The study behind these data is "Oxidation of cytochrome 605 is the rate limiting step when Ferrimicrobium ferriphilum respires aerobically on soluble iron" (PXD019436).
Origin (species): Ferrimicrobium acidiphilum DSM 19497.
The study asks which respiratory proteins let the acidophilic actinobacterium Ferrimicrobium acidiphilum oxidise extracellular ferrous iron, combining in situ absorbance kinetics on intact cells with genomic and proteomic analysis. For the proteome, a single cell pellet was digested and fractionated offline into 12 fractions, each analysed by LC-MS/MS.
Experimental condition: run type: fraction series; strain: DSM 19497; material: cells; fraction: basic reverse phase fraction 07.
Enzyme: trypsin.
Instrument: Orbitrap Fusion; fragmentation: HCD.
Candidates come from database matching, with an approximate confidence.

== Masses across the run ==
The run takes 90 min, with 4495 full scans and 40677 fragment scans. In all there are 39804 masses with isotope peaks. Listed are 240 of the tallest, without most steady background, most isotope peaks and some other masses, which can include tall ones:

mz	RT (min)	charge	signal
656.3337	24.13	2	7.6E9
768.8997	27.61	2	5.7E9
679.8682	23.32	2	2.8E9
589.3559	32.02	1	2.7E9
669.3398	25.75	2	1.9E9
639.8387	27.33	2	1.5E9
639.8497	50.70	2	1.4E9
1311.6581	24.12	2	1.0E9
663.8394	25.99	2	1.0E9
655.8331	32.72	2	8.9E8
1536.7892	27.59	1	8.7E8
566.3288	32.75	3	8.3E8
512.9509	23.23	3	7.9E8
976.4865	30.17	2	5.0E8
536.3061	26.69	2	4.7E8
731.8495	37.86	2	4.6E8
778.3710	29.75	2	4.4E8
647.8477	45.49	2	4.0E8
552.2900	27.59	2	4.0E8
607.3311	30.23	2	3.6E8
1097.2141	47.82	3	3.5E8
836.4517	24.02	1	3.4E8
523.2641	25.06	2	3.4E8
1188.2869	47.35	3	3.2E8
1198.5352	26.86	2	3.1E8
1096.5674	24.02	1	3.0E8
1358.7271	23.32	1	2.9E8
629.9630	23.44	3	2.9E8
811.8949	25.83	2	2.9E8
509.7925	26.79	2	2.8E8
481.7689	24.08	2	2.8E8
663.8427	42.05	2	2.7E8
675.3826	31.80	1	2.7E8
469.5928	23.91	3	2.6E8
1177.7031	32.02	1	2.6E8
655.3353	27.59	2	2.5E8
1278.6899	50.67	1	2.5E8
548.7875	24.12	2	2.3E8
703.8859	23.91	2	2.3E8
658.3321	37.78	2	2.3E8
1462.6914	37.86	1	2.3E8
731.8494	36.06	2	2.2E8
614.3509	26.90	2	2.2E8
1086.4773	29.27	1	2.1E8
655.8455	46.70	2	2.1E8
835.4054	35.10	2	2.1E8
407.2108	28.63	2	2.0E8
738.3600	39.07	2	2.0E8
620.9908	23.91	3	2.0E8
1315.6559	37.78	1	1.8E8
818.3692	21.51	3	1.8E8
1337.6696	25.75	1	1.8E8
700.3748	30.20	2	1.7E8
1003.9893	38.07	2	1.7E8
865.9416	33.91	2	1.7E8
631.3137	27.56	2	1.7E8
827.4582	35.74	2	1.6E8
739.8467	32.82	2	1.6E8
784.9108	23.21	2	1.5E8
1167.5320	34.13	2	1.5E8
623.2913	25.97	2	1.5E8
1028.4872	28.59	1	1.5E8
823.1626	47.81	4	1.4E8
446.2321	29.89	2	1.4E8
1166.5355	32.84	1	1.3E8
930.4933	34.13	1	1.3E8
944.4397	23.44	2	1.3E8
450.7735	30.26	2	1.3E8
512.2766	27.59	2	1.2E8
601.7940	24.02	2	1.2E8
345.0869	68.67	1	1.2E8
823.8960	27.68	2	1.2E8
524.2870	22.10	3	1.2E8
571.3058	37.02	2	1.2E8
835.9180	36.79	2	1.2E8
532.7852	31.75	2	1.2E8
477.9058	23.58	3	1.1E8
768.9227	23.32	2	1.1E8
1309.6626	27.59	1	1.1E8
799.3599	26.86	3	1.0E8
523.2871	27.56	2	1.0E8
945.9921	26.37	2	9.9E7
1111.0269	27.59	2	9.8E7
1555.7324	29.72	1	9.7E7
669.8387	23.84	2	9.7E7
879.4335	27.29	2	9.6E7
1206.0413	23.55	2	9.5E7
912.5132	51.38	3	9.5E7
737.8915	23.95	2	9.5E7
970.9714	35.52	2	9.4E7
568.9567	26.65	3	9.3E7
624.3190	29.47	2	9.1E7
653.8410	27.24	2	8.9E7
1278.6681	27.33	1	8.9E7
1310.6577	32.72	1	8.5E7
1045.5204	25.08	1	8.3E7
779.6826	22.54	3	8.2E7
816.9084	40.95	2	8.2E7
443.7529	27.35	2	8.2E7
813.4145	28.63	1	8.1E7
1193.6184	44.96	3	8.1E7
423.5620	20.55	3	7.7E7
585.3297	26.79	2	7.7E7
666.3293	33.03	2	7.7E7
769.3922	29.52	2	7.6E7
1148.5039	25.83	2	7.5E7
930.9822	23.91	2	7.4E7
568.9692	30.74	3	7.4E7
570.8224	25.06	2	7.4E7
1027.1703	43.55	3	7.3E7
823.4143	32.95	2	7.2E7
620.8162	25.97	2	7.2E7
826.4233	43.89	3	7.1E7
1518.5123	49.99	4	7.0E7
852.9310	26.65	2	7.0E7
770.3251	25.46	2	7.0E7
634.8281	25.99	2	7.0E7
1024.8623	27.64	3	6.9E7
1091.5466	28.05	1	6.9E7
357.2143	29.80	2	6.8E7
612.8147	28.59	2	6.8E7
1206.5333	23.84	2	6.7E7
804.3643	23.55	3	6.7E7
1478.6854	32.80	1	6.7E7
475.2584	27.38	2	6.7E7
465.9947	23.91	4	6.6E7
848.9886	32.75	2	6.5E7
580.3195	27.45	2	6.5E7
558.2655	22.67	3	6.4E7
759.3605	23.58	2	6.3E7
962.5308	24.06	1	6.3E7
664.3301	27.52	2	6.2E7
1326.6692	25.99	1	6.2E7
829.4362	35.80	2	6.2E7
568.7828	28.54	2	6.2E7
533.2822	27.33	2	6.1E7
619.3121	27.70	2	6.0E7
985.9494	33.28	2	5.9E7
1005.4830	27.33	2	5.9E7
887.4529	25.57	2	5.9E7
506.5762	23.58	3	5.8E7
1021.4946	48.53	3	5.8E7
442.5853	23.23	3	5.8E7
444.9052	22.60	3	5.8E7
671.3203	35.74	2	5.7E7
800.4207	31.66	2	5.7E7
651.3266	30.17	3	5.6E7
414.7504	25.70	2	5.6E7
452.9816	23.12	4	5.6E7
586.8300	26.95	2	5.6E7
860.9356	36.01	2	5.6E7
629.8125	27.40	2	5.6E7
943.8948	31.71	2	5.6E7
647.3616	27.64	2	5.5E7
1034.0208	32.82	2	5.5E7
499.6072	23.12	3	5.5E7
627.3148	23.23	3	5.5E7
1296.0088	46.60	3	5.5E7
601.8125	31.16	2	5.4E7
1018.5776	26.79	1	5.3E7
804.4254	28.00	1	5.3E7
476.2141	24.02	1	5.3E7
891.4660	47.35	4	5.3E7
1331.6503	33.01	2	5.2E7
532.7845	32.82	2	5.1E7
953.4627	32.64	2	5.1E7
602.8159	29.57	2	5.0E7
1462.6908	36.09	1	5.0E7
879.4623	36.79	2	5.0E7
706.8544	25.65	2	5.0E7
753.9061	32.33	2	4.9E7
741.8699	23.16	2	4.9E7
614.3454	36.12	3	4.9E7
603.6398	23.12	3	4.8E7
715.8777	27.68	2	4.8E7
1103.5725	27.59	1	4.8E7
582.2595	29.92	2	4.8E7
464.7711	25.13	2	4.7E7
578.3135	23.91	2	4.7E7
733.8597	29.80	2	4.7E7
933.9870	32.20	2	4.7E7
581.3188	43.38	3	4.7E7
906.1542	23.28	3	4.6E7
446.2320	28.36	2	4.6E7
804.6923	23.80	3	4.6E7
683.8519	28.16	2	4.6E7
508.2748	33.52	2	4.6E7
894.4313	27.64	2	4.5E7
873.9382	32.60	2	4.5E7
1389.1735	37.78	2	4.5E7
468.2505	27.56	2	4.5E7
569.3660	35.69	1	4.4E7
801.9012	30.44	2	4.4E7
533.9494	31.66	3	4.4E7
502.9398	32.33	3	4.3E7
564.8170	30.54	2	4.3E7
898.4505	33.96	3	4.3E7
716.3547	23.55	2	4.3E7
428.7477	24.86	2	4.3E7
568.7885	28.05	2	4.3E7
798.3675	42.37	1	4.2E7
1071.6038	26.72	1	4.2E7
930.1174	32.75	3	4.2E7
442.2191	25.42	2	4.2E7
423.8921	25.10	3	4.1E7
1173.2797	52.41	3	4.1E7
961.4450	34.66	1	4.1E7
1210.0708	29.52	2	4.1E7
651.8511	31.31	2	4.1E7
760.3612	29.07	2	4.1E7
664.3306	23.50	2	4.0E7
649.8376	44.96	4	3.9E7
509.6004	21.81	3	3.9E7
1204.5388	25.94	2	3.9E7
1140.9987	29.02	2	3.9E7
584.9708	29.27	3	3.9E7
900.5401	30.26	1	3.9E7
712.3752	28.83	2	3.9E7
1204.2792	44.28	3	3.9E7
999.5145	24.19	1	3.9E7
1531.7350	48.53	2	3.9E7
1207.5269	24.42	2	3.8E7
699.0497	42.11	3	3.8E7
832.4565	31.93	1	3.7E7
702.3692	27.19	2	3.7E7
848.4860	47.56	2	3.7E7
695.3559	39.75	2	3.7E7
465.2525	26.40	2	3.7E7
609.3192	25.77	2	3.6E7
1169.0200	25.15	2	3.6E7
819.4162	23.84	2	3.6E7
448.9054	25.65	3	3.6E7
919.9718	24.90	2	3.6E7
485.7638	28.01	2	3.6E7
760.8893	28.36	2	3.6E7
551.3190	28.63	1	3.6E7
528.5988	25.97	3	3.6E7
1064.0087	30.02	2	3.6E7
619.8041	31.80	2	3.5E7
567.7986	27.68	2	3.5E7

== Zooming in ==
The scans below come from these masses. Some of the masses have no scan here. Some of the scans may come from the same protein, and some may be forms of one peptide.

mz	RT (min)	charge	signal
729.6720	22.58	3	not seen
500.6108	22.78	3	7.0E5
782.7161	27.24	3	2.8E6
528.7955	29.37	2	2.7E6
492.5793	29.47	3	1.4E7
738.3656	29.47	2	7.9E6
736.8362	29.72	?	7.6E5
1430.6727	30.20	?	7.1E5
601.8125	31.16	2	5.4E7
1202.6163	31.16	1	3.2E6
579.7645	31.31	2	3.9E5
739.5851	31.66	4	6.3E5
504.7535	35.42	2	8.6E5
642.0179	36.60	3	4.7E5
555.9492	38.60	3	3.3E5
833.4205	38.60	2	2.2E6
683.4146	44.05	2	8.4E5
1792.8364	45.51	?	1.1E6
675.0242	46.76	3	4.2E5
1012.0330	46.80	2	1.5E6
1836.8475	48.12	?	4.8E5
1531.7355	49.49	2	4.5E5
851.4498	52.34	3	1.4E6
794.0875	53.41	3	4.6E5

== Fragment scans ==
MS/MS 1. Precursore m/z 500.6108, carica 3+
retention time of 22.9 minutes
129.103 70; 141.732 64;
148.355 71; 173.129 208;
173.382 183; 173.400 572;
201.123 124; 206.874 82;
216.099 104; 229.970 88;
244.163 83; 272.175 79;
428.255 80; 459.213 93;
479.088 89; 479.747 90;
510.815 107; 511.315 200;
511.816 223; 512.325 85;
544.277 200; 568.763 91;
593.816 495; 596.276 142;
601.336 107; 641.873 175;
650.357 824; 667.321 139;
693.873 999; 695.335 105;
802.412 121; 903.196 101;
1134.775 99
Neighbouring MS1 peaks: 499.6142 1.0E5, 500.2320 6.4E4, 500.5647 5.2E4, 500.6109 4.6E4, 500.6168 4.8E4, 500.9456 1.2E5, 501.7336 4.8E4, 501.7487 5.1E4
Assignments:
| m/z | ion |
|---|---|
| 802.412 | y7 |
| 544.277 | y9^2+ |
| 593.816 | y10^2+ |
| 650.357 | y11^2+ |
| 693.873 | y12^2+ |
| 201.123 | b2 |
| 173.129 | a2 |
| 216.099 | internal TN |
Proposed peptide: ISIVERPVTNESR, strong, 90%
Source protein: Putative GTPase (FEAC_06530, A0A0D8FX37)

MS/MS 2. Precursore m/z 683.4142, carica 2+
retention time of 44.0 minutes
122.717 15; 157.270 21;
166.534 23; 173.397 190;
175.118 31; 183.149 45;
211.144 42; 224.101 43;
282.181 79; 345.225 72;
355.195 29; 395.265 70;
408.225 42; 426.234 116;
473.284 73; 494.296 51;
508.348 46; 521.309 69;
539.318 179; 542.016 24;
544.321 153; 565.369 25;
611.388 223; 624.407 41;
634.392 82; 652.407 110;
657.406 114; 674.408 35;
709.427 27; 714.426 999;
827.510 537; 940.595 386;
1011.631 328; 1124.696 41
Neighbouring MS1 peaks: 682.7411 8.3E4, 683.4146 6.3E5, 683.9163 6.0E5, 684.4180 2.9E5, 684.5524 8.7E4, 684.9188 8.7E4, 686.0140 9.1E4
Assignments:
| m/z | ion |
|---|---|
| 175.118 | y1 |
| 345.225 | y3 |
| 473.284 | y4 |
| 544.321 | y5 |
| 657.406 | y6 |
| 714.426 | y7 |
| 827.510 | y8 |
| 940.595 | y9 |
| 1011.631 | y10 |
| 611.388 | y12^2+ |
| 355.195 | b4 |
| 426.234 | b5 |
| 539.318 | b6 |
| 652.407 | b7 |
| 709.427 | b8 |
| 224.101 | b3-H2O |
| 408.225 | b5-H2O |
| 521.309 | b6-H2O |
| 634.392 | b7-H2O |
| 624.407 | a7 |
| 674.408 | p-H2O^2+ |
| 183.149 | internal PL-CO |
| 211.144 | internal PL |
| 282.181 | internal PLA |
| 395.265 | internal PLAL |
| 508.348 | internal PLALL |
| 565.369 | internal PLALLG |
Proposed peptide: GSPLALLGLAQGLR, very strong, 99%
Source protein: Transketolase C-terminal domain-containing protein (FEAC_09690, A0A0D8FYA3)

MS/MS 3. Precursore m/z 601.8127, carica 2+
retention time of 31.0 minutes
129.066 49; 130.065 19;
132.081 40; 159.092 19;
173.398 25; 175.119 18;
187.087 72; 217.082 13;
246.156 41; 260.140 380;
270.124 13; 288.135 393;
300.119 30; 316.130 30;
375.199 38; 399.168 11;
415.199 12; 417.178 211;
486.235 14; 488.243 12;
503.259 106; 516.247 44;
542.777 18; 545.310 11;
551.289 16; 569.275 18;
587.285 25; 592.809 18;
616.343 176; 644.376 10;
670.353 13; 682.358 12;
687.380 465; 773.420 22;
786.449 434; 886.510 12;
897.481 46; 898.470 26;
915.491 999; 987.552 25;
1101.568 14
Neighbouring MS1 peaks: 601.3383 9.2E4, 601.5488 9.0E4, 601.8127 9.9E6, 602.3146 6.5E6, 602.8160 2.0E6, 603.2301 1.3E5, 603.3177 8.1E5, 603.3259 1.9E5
Assignments:
| m/z | ion |
|---|---|
| 175.119 | y1 |
| 246.156 | y2 |
| 375.199 | y3 |
| 503.259 | y4 |
| 616.343 | y5 |
| 687.380 | y6 |
| 786.449 | y7 |
| 915.491 | y8 |
| 1101.568 | y9 |
| 551.289 | y9^2+ |
| 288.135 | b2 |
| 417.178 | b3 |
| 516.247 | b4 |
| 587.285 | b5 |
| 486.235 | y4-NH3 |
| 670.353 | y6-NH3 |
| 897.481 | y8-H2O |
| 898.470 | y8-NH3 |
| 542.777 | y9-NH3^2+ |
| 270.124 | b2-H2O |
| 399.168 | b3-H2O |
| 569.275 | b5-H2O |
| 682.358 | b6-H2O |
| 260.140 | a2 |
| 592.809 | p-H2O^2+ |
| 316.130 | internal WQ(deam) |
| 415.199 | internal WQ(deam)V |
| 159.092 | imm. W |
Proposed peptide: TWQ(deam)VALQEAR, very strong, 99%
Source protein: Aspartyl/asparaginyl beta-hydroxylase (FEAC_21390, A0A0D8FS92)

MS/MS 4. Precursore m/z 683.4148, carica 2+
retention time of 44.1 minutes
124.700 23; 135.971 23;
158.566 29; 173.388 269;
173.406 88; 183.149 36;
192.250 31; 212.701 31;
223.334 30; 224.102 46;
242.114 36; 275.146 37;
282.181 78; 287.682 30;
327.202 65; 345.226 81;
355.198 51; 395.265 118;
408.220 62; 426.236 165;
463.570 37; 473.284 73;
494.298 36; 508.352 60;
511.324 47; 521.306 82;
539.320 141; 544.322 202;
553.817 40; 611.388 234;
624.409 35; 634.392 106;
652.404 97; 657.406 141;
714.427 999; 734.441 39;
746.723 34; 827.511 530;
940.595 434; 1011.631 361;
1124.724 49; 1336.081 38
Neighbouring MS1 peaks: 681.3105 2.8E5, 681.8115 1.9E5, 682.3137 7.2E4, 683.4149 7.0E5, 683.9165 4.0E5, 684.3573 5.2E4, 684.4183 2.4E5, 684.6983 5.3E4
Same precursor as scan 2 and at about the same time. The peaks in common include that scan's y4, y5, y6, y7, y8, y9, y10 and y12^2+.
Assignments:
| m/z | ion |
|---|---|
| 345.226 | y3 |
| 473.284 | y4 |
| 544.322 | y5 |
| 657.406 | y6 |
| 714.427 | y7 |
| 827.511 | y8 |
| 940.595 | y9 |
| 1011.631 | y10 |
| 1124.724 | y11 |
| 611.388 | y12^2+ |
| 242.114 | b3 |
| 355.198 | b4 |
| 426.236 | b5 |
| 539.320 | b6 |
| 652.404 | b7 |
| 224.102 | b3-H2O |
| 521.306 | b6-H2O |
| 634.392 | b7-H2O |
| 327.202 | a4 |
| 511.324 | a6 |
| 624.409 | a7 |
| 282.181 | internal PLA |
| 395.265 | internal PLAL |
| 508.352 | internal PLALL |
Proposed peptide: GSPLALLGLAQGLR, very strong, 99%
Source protein: Transketolase C-terminal domain-containing protein (FEAC_09690, A0A0D8FYA3)

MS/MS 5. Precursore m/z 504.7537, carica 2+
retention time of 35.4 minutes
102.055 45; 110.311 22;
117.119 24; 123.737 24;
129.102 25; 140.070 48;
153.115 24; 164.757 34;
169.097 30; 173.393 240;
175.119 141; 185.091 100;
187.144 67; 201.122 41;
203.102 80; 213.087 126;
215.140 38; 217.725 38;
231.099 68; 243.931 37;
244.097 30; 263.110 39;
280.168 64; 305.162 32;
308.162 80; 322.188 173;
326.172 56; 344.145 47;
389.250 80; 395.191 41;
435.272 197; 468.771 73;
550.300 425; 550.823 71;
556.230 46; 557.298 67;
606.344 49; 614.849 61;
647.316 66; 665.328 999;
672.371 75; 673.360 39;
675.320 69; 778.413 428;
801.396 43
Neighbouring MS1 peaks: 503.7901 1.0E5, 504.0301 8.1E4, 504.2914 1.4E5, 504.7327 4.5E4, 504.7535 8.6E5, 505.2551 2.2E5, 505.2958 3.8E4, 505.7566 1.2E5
Assignments:
| m/z | ion |
|---|---|
| 175.119 | y1 |
| 322.188 | y2 |
| 435.272 | y3 |
| 550.300 | y4 |
| 665.328 | y5 |
| 778.413 | y6 |
| 231.099 | b2 |
| 305.162 | y2-NH3 |
| 647.316 | y5-H2O |
| 213.087 | b2-H2O |
| 326.172 | b3-H2O |
| 556.230 | b5-H2O |
| 102.055 | a1 |
| 203.102 | a2 |
| 187.144 | internal TI-CO |
| 215.140 | internal TI |
| 344.145 | internal IDD |
Proposed peptide: ETIDDLFR, very strong, 99%
Source protein: Diaminopimelate decarboxylase (lysA, A0A0D8FWR6)

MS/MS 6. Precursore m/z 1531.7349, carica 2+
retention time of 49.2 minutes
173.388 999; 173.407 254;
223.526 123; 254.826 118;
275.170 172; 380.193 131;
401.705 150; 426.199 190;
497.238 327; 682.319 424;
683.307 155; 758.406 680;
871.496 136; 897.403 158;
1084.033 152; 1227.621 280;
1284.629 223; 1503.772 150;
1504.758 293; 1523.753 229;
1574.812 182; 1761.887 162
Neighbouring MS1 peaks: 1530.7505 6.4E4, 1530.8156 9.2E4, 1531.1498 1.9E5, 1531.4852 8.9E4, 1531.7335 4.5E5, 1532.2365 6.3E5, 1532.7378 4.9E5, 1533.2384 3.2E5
Assignments: no ion series assigned
Proposed peptide: unidentified

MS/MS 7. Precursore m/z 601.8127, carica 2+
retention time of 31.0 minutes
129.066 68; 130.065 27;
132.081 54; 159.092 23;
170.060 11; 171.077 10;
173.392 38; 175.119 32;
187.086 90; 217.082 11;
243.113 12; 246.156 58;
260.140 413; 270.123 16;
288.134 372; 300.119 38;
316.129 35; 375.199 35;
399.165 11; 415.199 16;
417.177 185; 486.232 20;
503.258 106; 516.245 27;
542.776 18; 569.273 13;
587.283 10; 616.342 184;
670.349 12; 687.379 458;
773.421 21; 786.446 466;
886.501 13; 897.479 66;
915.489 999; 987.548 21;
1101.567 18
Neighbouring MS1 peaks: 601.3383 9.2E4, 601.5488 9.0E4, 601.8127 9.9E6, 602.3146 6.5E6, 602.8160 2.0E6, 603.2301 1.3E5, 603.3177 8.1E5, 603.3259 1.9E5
The same precursor as scan 3 and at about the same time. Shared peaks include that scan's y2, y3, y4, y5, y6, y7, y8 and y9.
Assignments:
| m/z | ion |
|---|---|
| 175.119 | y1 |
| 246.156 | y2 |
| 375.199 | y3 |
| 503.258 | y4 |
| 616.342 | y5 |
| 687.379 | y6 |
| 786.446 | y7 |
| 915.489 | y8 |
| 1101.567 | y9 |
| 288.134 | b2 |
| 417.177 | b3 |
| 516.245 | b4 |
| 587.283 | b5 |
| 486.232 | y4-NH3 |
| 670.349 | y6-NH3 |
| 897.479 | y8-H2O |
| 542.776 | y9-NH3^2+ |
| 270.123 | b2-H2O |
| 399.165 | b3-H2O |
| 569.273 | b5-H2O |
| 260.140 | a2 |
| 316.129 | internal WQ(deam) |
| 415.199 | internal WQ(deam)V |
| 159.092 | imm. W |
Proposed peptide: TWQ(deam)VALQEAR, very strong, 99%
Source protein: Aspartyl/asparaginyl beta-hydroxylase (FEAC_21390, A0A0D8FS92)

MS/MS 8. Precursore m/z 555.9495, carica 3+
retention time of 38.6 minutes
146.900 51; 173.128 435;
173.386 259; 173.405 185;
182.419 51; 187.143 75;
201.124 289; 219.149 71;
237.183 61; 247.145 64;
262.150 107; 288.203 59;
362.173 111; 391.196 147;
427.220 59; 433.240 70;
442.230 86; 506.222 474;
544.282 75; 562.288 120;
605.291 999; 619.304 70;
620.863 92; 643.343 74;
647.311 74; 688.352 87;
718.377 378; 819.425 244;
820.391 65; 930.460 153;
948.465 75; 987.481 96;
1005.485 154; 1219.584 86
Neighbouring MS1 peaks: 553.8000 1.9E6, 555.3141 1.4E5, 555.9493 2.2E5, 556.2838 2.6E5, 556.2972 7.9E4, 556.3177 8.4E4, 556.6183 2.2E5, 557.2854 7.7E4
Assignments:
| m/z | ion |
|---|---|
| 262.150 | y2 |
| 391.196 | y3 |
| 506.222 | y4 |
| 605.291 | y5 |
| 819.425 | y7 |
| 1005.485 | y9 |
| 1219.584 | y11 |
| 201.124 | b2 |
| 562.288 | b5 |
| 718.377 | b7 |
| 948.465 | b9 |
| 987.481 | y9-H2O |
| 544.282 | b5-H2O |
| 643.343 | b6-H2O |
| 930.460 | b9-H2O |
| 173.128 | a2 |
| 219.149 | internal VF-CO |
| 247.145 | internal VF |
| 362.173 | internal VFD |
Proposed peptide: TVVFDVGETLVDESR, very strong, 99%
Source protein: Phosphatase (FEAC_25450, A0A0D8FR15)

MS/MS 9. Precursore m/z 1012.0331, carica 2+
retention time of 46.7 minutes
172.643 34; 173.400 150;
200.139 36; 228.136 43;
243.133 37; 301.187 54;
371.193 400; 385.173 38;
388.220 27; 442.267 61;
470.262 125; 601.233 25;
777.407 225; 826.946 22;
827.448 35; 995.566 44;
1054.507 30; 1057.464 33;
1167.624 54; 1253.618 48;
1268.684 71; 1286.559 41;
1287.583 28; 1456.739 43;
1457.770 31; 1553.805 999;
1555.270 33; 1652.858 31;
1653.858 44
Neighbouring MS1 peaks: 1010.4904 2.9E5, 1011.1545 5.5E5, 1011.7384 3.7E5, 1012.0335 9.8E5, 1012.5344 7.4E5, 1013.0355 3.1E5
Assignments:
| m/z | ion |
|---|---|
| 301.187 | y3 |
| 388.220 | y4 |
| 995.566 | y9 |
| 1167.624 | y11 |
| 1268.684 | y12 |
| 1456.739 | y14 |
| 1553.805 | y15 |
| 777.407 | y15^2+ |
| 1652.858 | y16 |
| 826.946 | y16^2+ |
| 243.133 | b2 |
| 371.193 | b3 |
| 470.262 | b4 |
| 442.267 | a4 |
| 200.139 | internal QV-CO |
| 228.136 | internal QV |
| 827.448 | y16^2+ M+1 |
| 1653.858 | y16 M+1 |
Proposed peptide: LEQVPGMTTAFFSILSPGK, very strong, 99%
Source protein: Aspartyl/asparaginyl beta-hydroxylase (FEAC_21390, A0A0D8FS92)

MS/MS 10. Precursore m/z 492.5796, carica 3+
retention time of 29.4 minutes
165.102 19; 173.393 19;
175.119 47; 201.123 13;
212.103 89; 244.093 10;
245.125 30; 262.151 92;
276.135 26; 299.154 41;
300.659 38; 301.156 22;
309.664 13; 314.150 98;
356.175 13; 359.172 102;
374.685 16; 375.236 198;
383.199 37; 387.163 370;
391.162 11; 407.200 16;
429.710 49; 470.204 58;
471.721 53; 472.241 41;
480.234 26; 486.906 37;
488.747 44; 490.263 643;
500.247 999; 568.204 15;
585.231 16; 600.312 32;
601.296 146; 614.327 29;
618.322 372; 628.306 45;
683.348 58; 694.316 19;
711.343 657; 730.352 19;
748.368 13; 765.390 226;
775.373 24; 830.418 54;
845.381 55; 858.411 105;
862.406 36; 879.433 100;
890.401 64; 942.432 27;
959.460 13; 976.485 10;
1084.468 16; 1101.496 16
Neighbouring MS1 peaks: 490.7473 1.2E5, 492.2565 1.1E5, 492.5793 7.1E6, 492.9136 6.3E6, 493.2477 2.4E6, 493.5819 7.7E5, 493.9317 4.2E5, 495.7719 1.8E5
Assignments:
| m/z | ion |
|---|---|
| 175.119 | y1 |
| 262.151 | y2 |
| 375.236 | y3 |
| 490.263 | y4 |
| 618.322 | y5 |
| 309.664 | y5^2+ |
| 765.390 | y6 |
| 383.199 | y6^2+ |
| 879.433 | y7 |
| 976.485 | y8 |
| 488.747 | y8^2+ |
| 387.163 | b3 |
| 500.247 | b4 |
| 299.154 | b5^2+ |
| 711.343 | b6 |
| 356.175 | b6^2+ |
| 858.411 | b7 |
| 429.710 | b7^2+ |
| 1101.496 | b9 |
| 245.125 | y2-NH3 |
| 600.312 | y5-H2O |
| 601.296 | y5-NH3 |
| 300.659 | y5-H2O^2+ |
| 748.368 | y6-NH3 |
| 374.685 | y6-NH3^2+ |
| 862.406 | y7-NH3 |
| 959.460 | y8-NH3 |
| 480.234 | y8-NH3^2+ |
| 694.316 | b6-NH3 |
| 1084.468 | b9-NH3 |
| 359.172 | a3 |
| 683.348 | a6 |
| 830.418 | a7 |
| 486.906 | p-NH3^3+ |
| 201.123 | internal IS |
| 212.103 | internal PN |
| 244.093 | internal QD |
| 276.135 | internal FQ |
| 391.162 | internal FQD |
Proposed peptide: RDDLPNFQDISR, very strong, 99%
Source protein: Aspartyl/asparaginyl beta-hydroxylase (FEAC_21390, A0A0D8FS92)

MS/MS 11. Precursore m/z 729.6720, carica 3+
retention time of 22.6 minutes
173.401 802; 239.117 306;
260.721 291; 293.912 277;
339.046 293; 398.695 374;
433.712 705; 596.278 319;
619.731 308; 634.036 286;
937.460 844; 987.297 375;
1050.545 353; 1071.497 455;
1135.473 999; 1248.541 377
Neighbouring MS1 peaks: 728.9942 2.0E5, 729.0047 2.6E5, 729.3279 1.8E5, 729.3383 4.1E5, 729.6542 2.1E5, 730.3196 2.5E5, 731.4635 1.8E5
Assignments: no ion series assigned
Proposed peptide: unassigned

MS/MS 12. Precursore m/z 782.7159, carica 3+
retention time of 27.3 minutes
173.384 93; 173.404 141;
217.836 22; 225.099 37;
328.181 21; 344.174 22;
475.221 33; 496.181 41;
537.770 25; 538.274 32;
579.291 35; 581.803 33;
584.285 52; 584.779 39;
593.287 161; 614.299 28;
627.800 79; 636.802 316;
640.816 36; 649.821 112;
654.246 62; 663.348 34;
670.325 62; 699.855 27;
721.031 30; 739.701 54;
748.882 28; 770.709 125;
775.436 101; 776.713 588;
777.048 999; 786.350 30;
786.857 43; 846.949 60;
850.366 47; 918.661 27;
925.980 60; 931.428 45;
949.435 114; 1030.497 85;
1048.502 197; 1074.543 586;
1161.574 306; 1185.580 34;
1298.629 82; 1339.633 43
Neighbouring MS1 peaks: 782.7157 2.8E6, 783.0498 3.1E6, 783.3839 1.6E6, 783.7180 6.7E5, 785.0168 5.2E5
Assignments:
| m/z | ion |
|---|---|
| 775.436 | y7 |
| 1074.543 | y10 |
| 537.770 | y10^2+ |
| 1161.574 | y11 |
| 1298.629 | y12 |
| 649.821 | y12^2+ |
| 748.882 | y14^2+ |
| 846.949 | y16^2+ |
| 925.980 | y18^2+ |
| 739.701 | y22^3+ |
| 496.181 | b5 |
| 654.246 | b7 |
| 850.366 | b9 |
| 949.435 | b10 |
| 475.221 | b10^2+ |
| 1048.502 | b11 |
| 1185.580 | b12 |
| 593.287 | b12^2+ |
| 636.802 | b13^2+ |
| 786.350 | b16^2+ |
| 640.816 | y12-H2O^2+ |
| 931.428 | b10-H2O |
| 1030.497 | b11-H2O |
| 584.285 | b12-H2O^2+ |
| 627.800 | b13-H2O^2+ |
| 776.713 | p-H2O^3+ |
| 777.048 | p-NH3^3+ |
| 225.099 | internal HS |
| 538.274 | y10^2+ M+1 |
| 786.857 | b16^2+ M+1 |
Proposed peptide: EGGDHGTPVVVHSPSDLASESLR, strong, 90%
Source protein: Iron-sulfur cluster carrier protein (minD, A0A0D8FSW5)

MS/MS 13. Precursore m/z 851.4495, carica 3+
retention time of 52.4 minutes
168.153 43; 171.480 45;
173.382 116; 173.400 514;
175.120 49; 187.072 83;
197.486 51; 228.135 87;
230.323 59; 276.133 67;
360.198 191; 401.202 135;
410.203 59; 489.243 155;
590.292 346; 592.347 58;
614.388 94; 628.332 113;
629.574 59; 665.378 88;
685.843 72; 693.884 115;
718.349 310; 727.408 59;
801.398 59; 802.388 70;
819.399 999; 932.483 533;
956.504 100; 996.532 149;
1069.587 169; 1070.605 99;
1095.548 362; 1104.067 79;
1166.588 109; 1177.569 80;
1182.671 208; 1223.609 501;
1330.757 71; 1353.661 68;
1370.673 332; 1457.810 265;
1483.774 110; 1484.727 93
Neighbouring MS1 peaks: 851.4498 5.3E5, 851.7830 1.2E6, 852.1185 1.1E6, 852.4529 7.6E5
Assignments:
| m/z | ion |
|---|---|
| 175.120 | y1 |
| 360.198 | y3 |
| 489.243 | y4 |
| 590.292 | y5 |
| 718.349 | y6 |
| 819.399 | y7 |
| 410.203 | y7^2+ |
| 932.483 | y8 |
| 1095.548 | y9 |
| 1166.588 | y10 |
| 1223.609 | y11 |
| 1370.673 | y12 |
| 685.843 | y12^2+ |
| 1483.774 | y13 |
| 187.072 | b2 |
| 401.202 | b4 |
| 628.332 | b7 |
| 727.408 | b8 |
| 956.504 | b11 |
| 1069.587 | b12 |
| 1182.671 | b13 |
| 1457.810 | b16 |
| 801.398 | y7-H2O |
| 1353.661 | y12-NH3 |
| 228.135 | internal GGL |
| 276.133 | internal FGA |
Proposed peptide: GELTGGLVTGALLFGAYLTQTEGQR, very strong, 99%
Source protein: EamA-like transporter family protein (FEAC_03330, A0A0D8FXT3)

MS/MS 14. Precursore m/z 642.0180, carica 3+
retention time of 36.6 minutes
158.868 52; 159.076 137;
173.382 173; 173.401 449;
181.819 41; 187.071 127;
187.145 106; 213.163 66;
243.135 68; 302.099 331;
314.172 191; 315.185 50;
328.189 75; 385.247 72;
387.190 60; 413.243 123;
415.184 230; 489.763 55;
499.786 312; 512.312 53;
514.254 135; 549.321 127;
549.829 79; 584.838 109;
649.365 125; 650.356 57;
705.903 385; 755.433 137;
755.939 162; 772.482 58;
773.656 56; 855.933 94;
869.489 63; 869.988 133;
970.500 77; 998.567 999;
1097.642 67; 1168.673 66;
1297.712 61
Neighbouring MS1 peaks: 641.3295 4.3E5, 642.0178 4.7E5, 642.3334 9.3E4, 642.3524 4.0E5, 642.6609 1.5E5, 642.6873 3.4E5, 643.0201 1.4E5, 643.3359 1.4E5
Assignments:
| m/z | ion |
|---|---|
| 772.482 | y6 |
| 998.567 | y8 |
| 499.786 | y8^2+ |
| 1097.642 | y9 |
| 549.321 | y9^2+ |
| 1168.673 | y10 |
| 584.838 | y10^2+ |
| 1297.712 | y11 |
| 649.365 | y11^2+ |
| 705.903 | y12^2+ |
| 755.433 | y13^2+ |
| 869.489 | y15^2+ |
| 187.071 | b2 |
| 302.099 | b3 |
| 415.184 | b4 |
| 514.254 | b5 |
| 159.076 | a2 |
| 387.190 | a4 |
| 213.163 | internal LV |
| 243.135 | internal IE |
| 314.172 | internal IEA |
| 328.189 | internal DLV |
| 413.243 | internal VIEA |
| 755.939 | y13^2+ M+1 |
Proposed peptide: DADLVIEAVPENLELKR, very strong, 99%
Source protein: Putative 3-hydroxybutyryl-CoA dehydrogenase (mmgB, A0A0D8FYC8)

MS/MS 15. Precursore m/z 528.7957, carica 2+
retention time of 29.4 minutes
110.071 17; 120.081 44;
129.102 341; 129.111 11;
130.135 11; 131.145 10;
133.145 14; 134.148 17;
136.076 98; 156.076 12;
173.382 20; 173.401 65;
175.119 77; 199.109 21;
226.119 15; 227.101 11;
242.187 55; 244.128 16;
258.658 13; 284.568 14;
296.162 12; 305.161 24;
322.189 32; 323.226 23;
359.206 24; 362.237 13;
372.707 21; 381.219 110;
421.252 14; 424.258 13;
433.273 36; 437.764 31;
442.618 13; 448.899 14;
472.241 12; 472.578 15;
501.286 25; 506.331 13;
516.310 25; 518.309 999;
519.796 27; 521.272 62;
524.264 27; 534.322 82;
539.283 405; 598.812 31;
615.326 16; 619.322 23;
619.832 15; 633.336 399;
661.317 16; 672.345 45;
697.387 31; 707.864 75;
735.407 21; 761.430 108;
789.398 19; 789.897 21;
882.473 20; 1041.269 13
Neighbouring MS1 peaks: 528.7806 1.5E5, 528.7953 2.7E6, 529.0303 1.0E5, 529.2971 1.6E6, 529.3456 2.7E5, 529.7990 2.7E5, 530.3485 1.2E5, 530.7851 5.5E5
Assignments:
| m/z | ion |
|---|---|
| 175.119 | y1 |
| 322.189 | y2 |
| 421.252 | y3 |
| 518.309 | y4 |
| 633.336 | y5 |
| 761.430 | y6 |
| 381.219 | y6^2+ |
| 437.764 | y7^2+ |
| 296.162 | b3 |
| 424.258 | b4 |
| 539.283 | b5 |
| 735.407 | b7 |
| 882.473 | b8 |
| 305.161 | y2-NH3 |
| 501.286 | y4-NH3 |
| 615.326 | y5-H2O |
| 372.707 | y6-NH3^2+ |
| 521.272 | b5-H2O |
| 359.206 | b7-H2O^2+ |
| 519.796 | p-H2O^2+ |
| 242.187 | internal LK |
| 244.128 | internal KD |
| 120.081 | imm. F |
Proposed peptide: (pyro)-QALKDPVFR, very strong, 99%
Source protein: L-glutamate gamma-semialdehyde dehydrogenase (rocA2, A0A0D8FUP3)

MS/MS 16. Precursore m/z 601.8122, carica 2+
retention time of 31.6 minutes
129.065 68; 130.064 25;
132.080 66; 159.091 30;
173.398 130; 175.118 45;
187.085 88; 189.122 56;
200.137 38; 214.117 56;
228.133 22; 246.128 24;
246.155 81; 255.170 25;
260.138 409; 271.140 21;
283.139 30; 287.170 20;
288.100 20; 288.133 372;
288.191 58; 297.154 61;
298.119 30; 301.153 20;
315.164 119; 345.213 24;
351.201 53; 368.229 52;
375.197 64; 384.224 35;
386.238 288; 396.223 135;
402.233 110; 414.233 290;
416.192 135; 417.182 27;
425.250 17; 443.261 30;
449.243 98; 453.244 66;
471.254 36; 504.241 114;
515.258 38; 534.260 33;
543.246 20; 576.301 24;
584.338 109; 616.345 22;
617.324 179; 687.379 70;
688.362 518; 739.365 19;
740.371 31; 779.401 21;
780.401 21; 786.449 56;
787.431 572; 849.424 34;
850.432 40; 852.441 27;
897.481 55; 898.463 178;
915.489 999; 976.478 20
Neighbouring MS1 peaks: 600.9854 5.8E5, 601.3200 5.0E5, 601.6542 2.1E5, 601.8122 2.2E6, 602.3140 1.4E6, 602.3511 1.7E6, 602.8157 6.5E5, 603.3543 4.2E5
The same precursor as scan 3. A modification may sit on another residue here, which would move the fragments between the two sites. The peaks in common include scan 3's b2, y1, y2, y3 and y8.
Assignments:
| m/z | ion |
|---|---|
| 175.118 | y1 |
| 246.155 | y2 |
| 375.197 | y3 |
| 504.241 | y4 |
| 617.324 | y5 |
| 688.362 | y6 |
| 787.431 | y7 |
| 915.489 | y8 |
| 288.133 | b2 |
| 416.192 | b3 |
| 515.258 | b4 |
| 897.481 | y8-H2O |
| 898.463 | y8-NH3 |
| 449.243 | y8-H2O^2+ |
| 260.138 | a2 |
| 200.137 | internal QV-CO |
| 228.133 | internal QV |
| 159.091 | imm. W |
Proposed peptide: TWQVALQ(deam)EAR, very strong, 99%
Source protein: Aspartyl/asparaginyl beta-hydroxylase (FEAC_21390, A0A0D8FS92)

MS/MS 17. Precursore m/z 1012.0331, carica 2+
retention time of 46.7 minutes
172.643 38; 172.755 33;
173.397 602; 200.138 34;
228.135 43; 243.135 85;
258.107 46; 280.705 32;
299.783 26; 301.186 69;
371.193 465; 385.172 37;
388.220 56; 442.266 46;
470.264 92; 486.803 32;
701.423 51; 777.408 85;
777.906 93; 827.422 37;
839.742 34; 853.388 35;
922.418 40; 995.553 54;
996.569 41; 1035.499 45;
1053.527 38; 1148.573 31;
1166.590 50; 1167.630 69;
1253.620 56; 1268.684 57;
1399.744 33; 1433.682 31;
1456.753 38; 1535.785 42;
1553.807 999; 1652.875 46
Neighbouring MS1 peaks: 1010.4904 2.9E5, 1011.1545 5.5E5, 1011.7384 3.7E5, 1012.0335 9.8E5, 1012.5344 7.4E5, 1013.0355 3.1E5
The same precursor as scan 9 and at about the same time. Recurring here: that scan's y4, y9, y11, y12, y14, y15, y15^2+ and y16.
Assignments:
| m/z | ion |
|---|---|
| 301.186 | y3 |
| 388.220 | y4 |
| 701.423 | y7 |
| 995.553 | y9 |
| 1167.630 | y11 |
| 1268.684 | y12 |
| 1399.744 | y13 |
| 1456.753 | y14 |
| 1553.807 | y15 |
| 777.408 | y15^2+ |
| 1652.875 | y16 |
| 243.135 | b2 |
| 371.193 | b3 |
| 470.264 | b4 |
| 1535.785 | y15-H2O |
| 442.266 | a4 |
| 200.138 | internal QV-CO |
| 228.135 | internal QV |
| 258.107 | internal EQ |
| 777.906 | y15^2+ M+1 |
Proposed peptide: LEQVPGMTTAFFSILSPGK, very strong, 99%
Source protein: Aspartyl/asparaginyl beta-hydroxylase (FEAC_21390, A0A0D8FS92)

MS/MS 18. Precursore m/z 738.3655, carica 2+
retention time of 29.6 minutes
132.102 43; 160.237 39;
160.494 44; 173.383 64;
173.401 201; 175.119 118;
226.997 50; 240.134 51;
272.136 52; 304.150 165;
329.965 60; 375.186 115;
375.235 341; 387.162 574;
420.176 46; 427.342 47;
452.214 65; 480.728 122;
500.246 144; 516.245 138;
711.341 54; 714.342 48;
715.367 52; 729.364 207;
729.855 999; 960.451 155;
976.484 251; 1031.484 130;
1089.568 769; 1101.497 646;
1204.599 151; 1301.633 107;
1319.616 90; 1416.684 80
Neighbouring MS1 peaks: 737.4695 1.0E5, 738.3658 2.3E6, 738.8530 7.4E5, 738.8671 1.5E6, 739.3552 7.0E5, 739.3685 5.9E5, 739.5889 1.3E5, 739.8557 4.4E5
The same neutral mass as scan 10, in a different charge state and at about the same time. The peaks in common include scan 10's b3, b4, b6, b9, y1, y3 and y8.
Assignments:
| m/z | ion |
|---|---|
| 175.119 | y1 |
| 375.235 | y3 |
| 976.484 | y8 |
| 1089.568 | y9 |
| 1204.599 | y10 |
| 1319.616 | y11 |
| 272.136 | b2 |
| 387.162 | b3 |
| 500.246 | b4 |
| 711.341 | b6 |
| 1101.497 | b9 |
| 729.364 | p-H2O^2+ |
| 729.855 | p-NH3^2+ |
Proposed peptide: RDDLPNFQDISR, very strong, 99%
Source protein: Aspartyl/asparaginyl beta-hydroxylase (FEAC_21390, A0A0D8FS92)

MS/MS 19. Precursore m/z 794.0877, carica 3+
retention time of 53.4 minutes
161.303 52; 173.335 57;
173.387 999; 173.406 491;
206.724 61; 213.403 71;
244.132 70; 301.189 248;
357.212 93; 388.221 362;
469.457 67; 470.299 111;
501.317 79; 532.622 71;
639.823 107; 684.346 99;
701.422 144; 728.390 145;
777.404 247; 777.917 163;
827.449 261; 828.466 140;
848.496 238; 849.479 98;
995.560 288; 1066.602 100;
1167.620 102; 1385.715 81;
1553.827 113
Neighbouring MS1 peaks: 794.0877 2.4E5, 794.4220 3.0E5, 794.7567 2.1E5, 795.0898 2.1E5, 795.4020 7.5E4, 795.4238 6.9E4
Compared with scan 9, this peptide measures about 357.19 Da heavier. Recurring here: that scan's y3, y4, y9, y11, y15 and y15^2+. Shifted by that mass: scan 9's b3 to 728.390 (b7 here), b4 to 827.449 (b8 here).
Assignments:
| m/z | ion |
|---|---|
| 301.189 | y3 |
| 388.221 | y4 |
| 701.422 | y7 |
| 848.496 | y8 |
| 995.560 | y9 |
| 1066.602 | y10 |
| 1167.620 | y11 |
| 1553.827 | y15 |
| 777.404 | y15^2+ |
| 244.132 | b3 |
| 357.212 | b4 |
| 470.299 | b5 |
| 728.390 | b7 |
| 827.449 | b8 |
| 1385.715 | b14 |
Proposed peptide: TAALLEQ(deam)VPGMTTAFFSILSPGK, strong, 95%
Source protein: Aspartyl/asparaginyl beta-hydroxylase (FEAC_21390, A0A0D8FS92)

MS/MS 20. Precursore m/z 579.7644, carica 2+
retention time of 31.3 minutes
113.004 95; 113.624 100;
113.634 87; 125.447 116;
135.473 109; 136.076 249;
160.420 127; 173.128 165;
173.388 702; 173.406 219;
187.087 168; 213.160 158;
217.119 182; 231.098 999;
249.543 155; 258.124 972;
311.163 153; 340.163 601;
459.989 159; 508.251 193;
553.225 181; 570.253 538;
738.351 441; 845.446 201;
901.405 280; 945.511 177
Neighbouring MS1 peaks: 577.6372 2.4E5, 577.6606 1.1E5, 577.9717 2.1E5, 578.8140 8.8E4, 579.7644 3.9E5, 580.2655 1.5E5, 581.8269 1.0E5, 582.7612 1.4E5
Assignments:
| m/z | ion |
|---|---|
| 231.098 | y2 |
| 570.253 | y5 |
| 901.405 | y8 |
| 258.124 | b2 |
| 553.225 | y5-NH3 |
| 340.163 | internal PNQ |
| 508.251 | internal PAPNQ |
| 136.076 | imm. Y |
Proposed peptide: AWYPAPNQPD, strong, 85%
Source protein: D-glycero-alpha-D-manno-heptose 1-phosphate guanylyltransferase (hddC1, A0A0D8FY61)

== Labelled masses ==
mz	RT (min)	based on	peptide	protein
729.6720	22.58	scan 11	not assigned	-
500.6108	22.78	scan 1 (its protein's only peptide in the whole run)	ISIVERPVTNESR	Putative GTPase (A0A0D8FX37) (rests on one peptide)
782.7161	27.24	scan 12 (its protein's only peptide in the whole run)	EGGDHGTPVVVHSPSDLASESLR	minD (rests on one peptide)
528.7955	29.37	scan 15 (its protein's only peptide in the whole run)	(pyro)-QALKDPVFR	rocA2 (rests on one peptide)
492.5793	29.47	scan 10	RDDLPNFQDISR	Aspartyl/asparaginyl beta-hydroxylase (A0A0D8FS92)
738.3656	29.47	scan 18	RDDLPNFQDISR	Aspartyl/asparaginyl beta-hydroxylase (A0A0D8FS92)
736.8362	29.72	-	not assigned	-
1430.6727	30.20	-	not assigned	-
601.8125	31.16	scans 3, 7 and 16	TWQ(deam)VALQEAR	Aspartyl/asparaginyl beta-hydroxylase (A0A0D8FS92)
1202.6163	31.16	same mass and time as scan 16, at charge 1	TWQVALQ(deam)EAR	Aspartyl/asparaginyl beta-hydroxylase (A0A0D8FS92)
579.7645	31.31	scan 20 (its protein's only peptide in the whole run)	AWYPAPNQPD	hddC1 (rests on one peptide)
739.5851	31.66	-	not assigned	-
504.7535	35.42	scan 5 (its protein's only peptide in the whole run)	ETIDDLFR	lysA (rests on one peptide)
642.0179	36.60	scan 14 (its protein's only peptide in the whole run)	DADLVIEAVPENLELKR	mmgB (rests on one peptide)
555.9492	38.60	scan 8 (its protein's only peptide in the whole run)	TVVFDVGETLVDESR	Phosphatase (A0A0D8FR15) (rests on one peptide)
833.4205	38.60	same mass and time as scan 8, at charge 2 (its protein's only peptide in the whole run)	TVVFDVGETLVDESR	Phosphatase (A0A0D8FR15) (rests on one peptide)
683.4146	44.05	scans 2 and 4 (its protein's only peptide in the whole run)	GSPLALLGLAQGLR	Transketolase C-terminal domain-containing protein (A0A0D8FYA3) (rests on one peptide)
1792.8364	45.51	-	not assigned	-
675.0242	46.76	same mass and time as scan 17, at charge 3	LEQVPGMTTAFFSILSPGK	Aspartyl/asparaginyl beta-hydroxylase (A0A0D8FS92)
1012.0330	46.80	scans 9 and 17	LEQVPGMTTAFFSILSPGK	Aspartyl/asparaginyl beta-hydroxylase (A0A0D8FS92)
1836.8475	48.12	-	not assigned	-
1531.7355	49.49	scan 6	not assigned	-
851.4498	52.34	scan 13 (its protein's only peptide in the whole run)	GELTGGLVTGALLFGAYLTQTEGQR	EamA-like transporter family protein (A0A0D8FXT3) (rests on one peptide)
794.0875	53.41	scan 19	TAALLEQ(deam)VPGMTTAFFSILSPGK	Aspartyl/asparaginyl beta-hydroxylase (A0A0D8FS92)

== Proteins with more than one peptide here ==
- Scans 3, 7, 9, 10, 16, 17, 18 and 19: 4 peptides of Aspartyl/asparaginyl beta-hydroxylase (FEAC_21390, A0A0D8FS92). These scans cover residues 4-13, 90-101 and 134-156 of its 271 residues.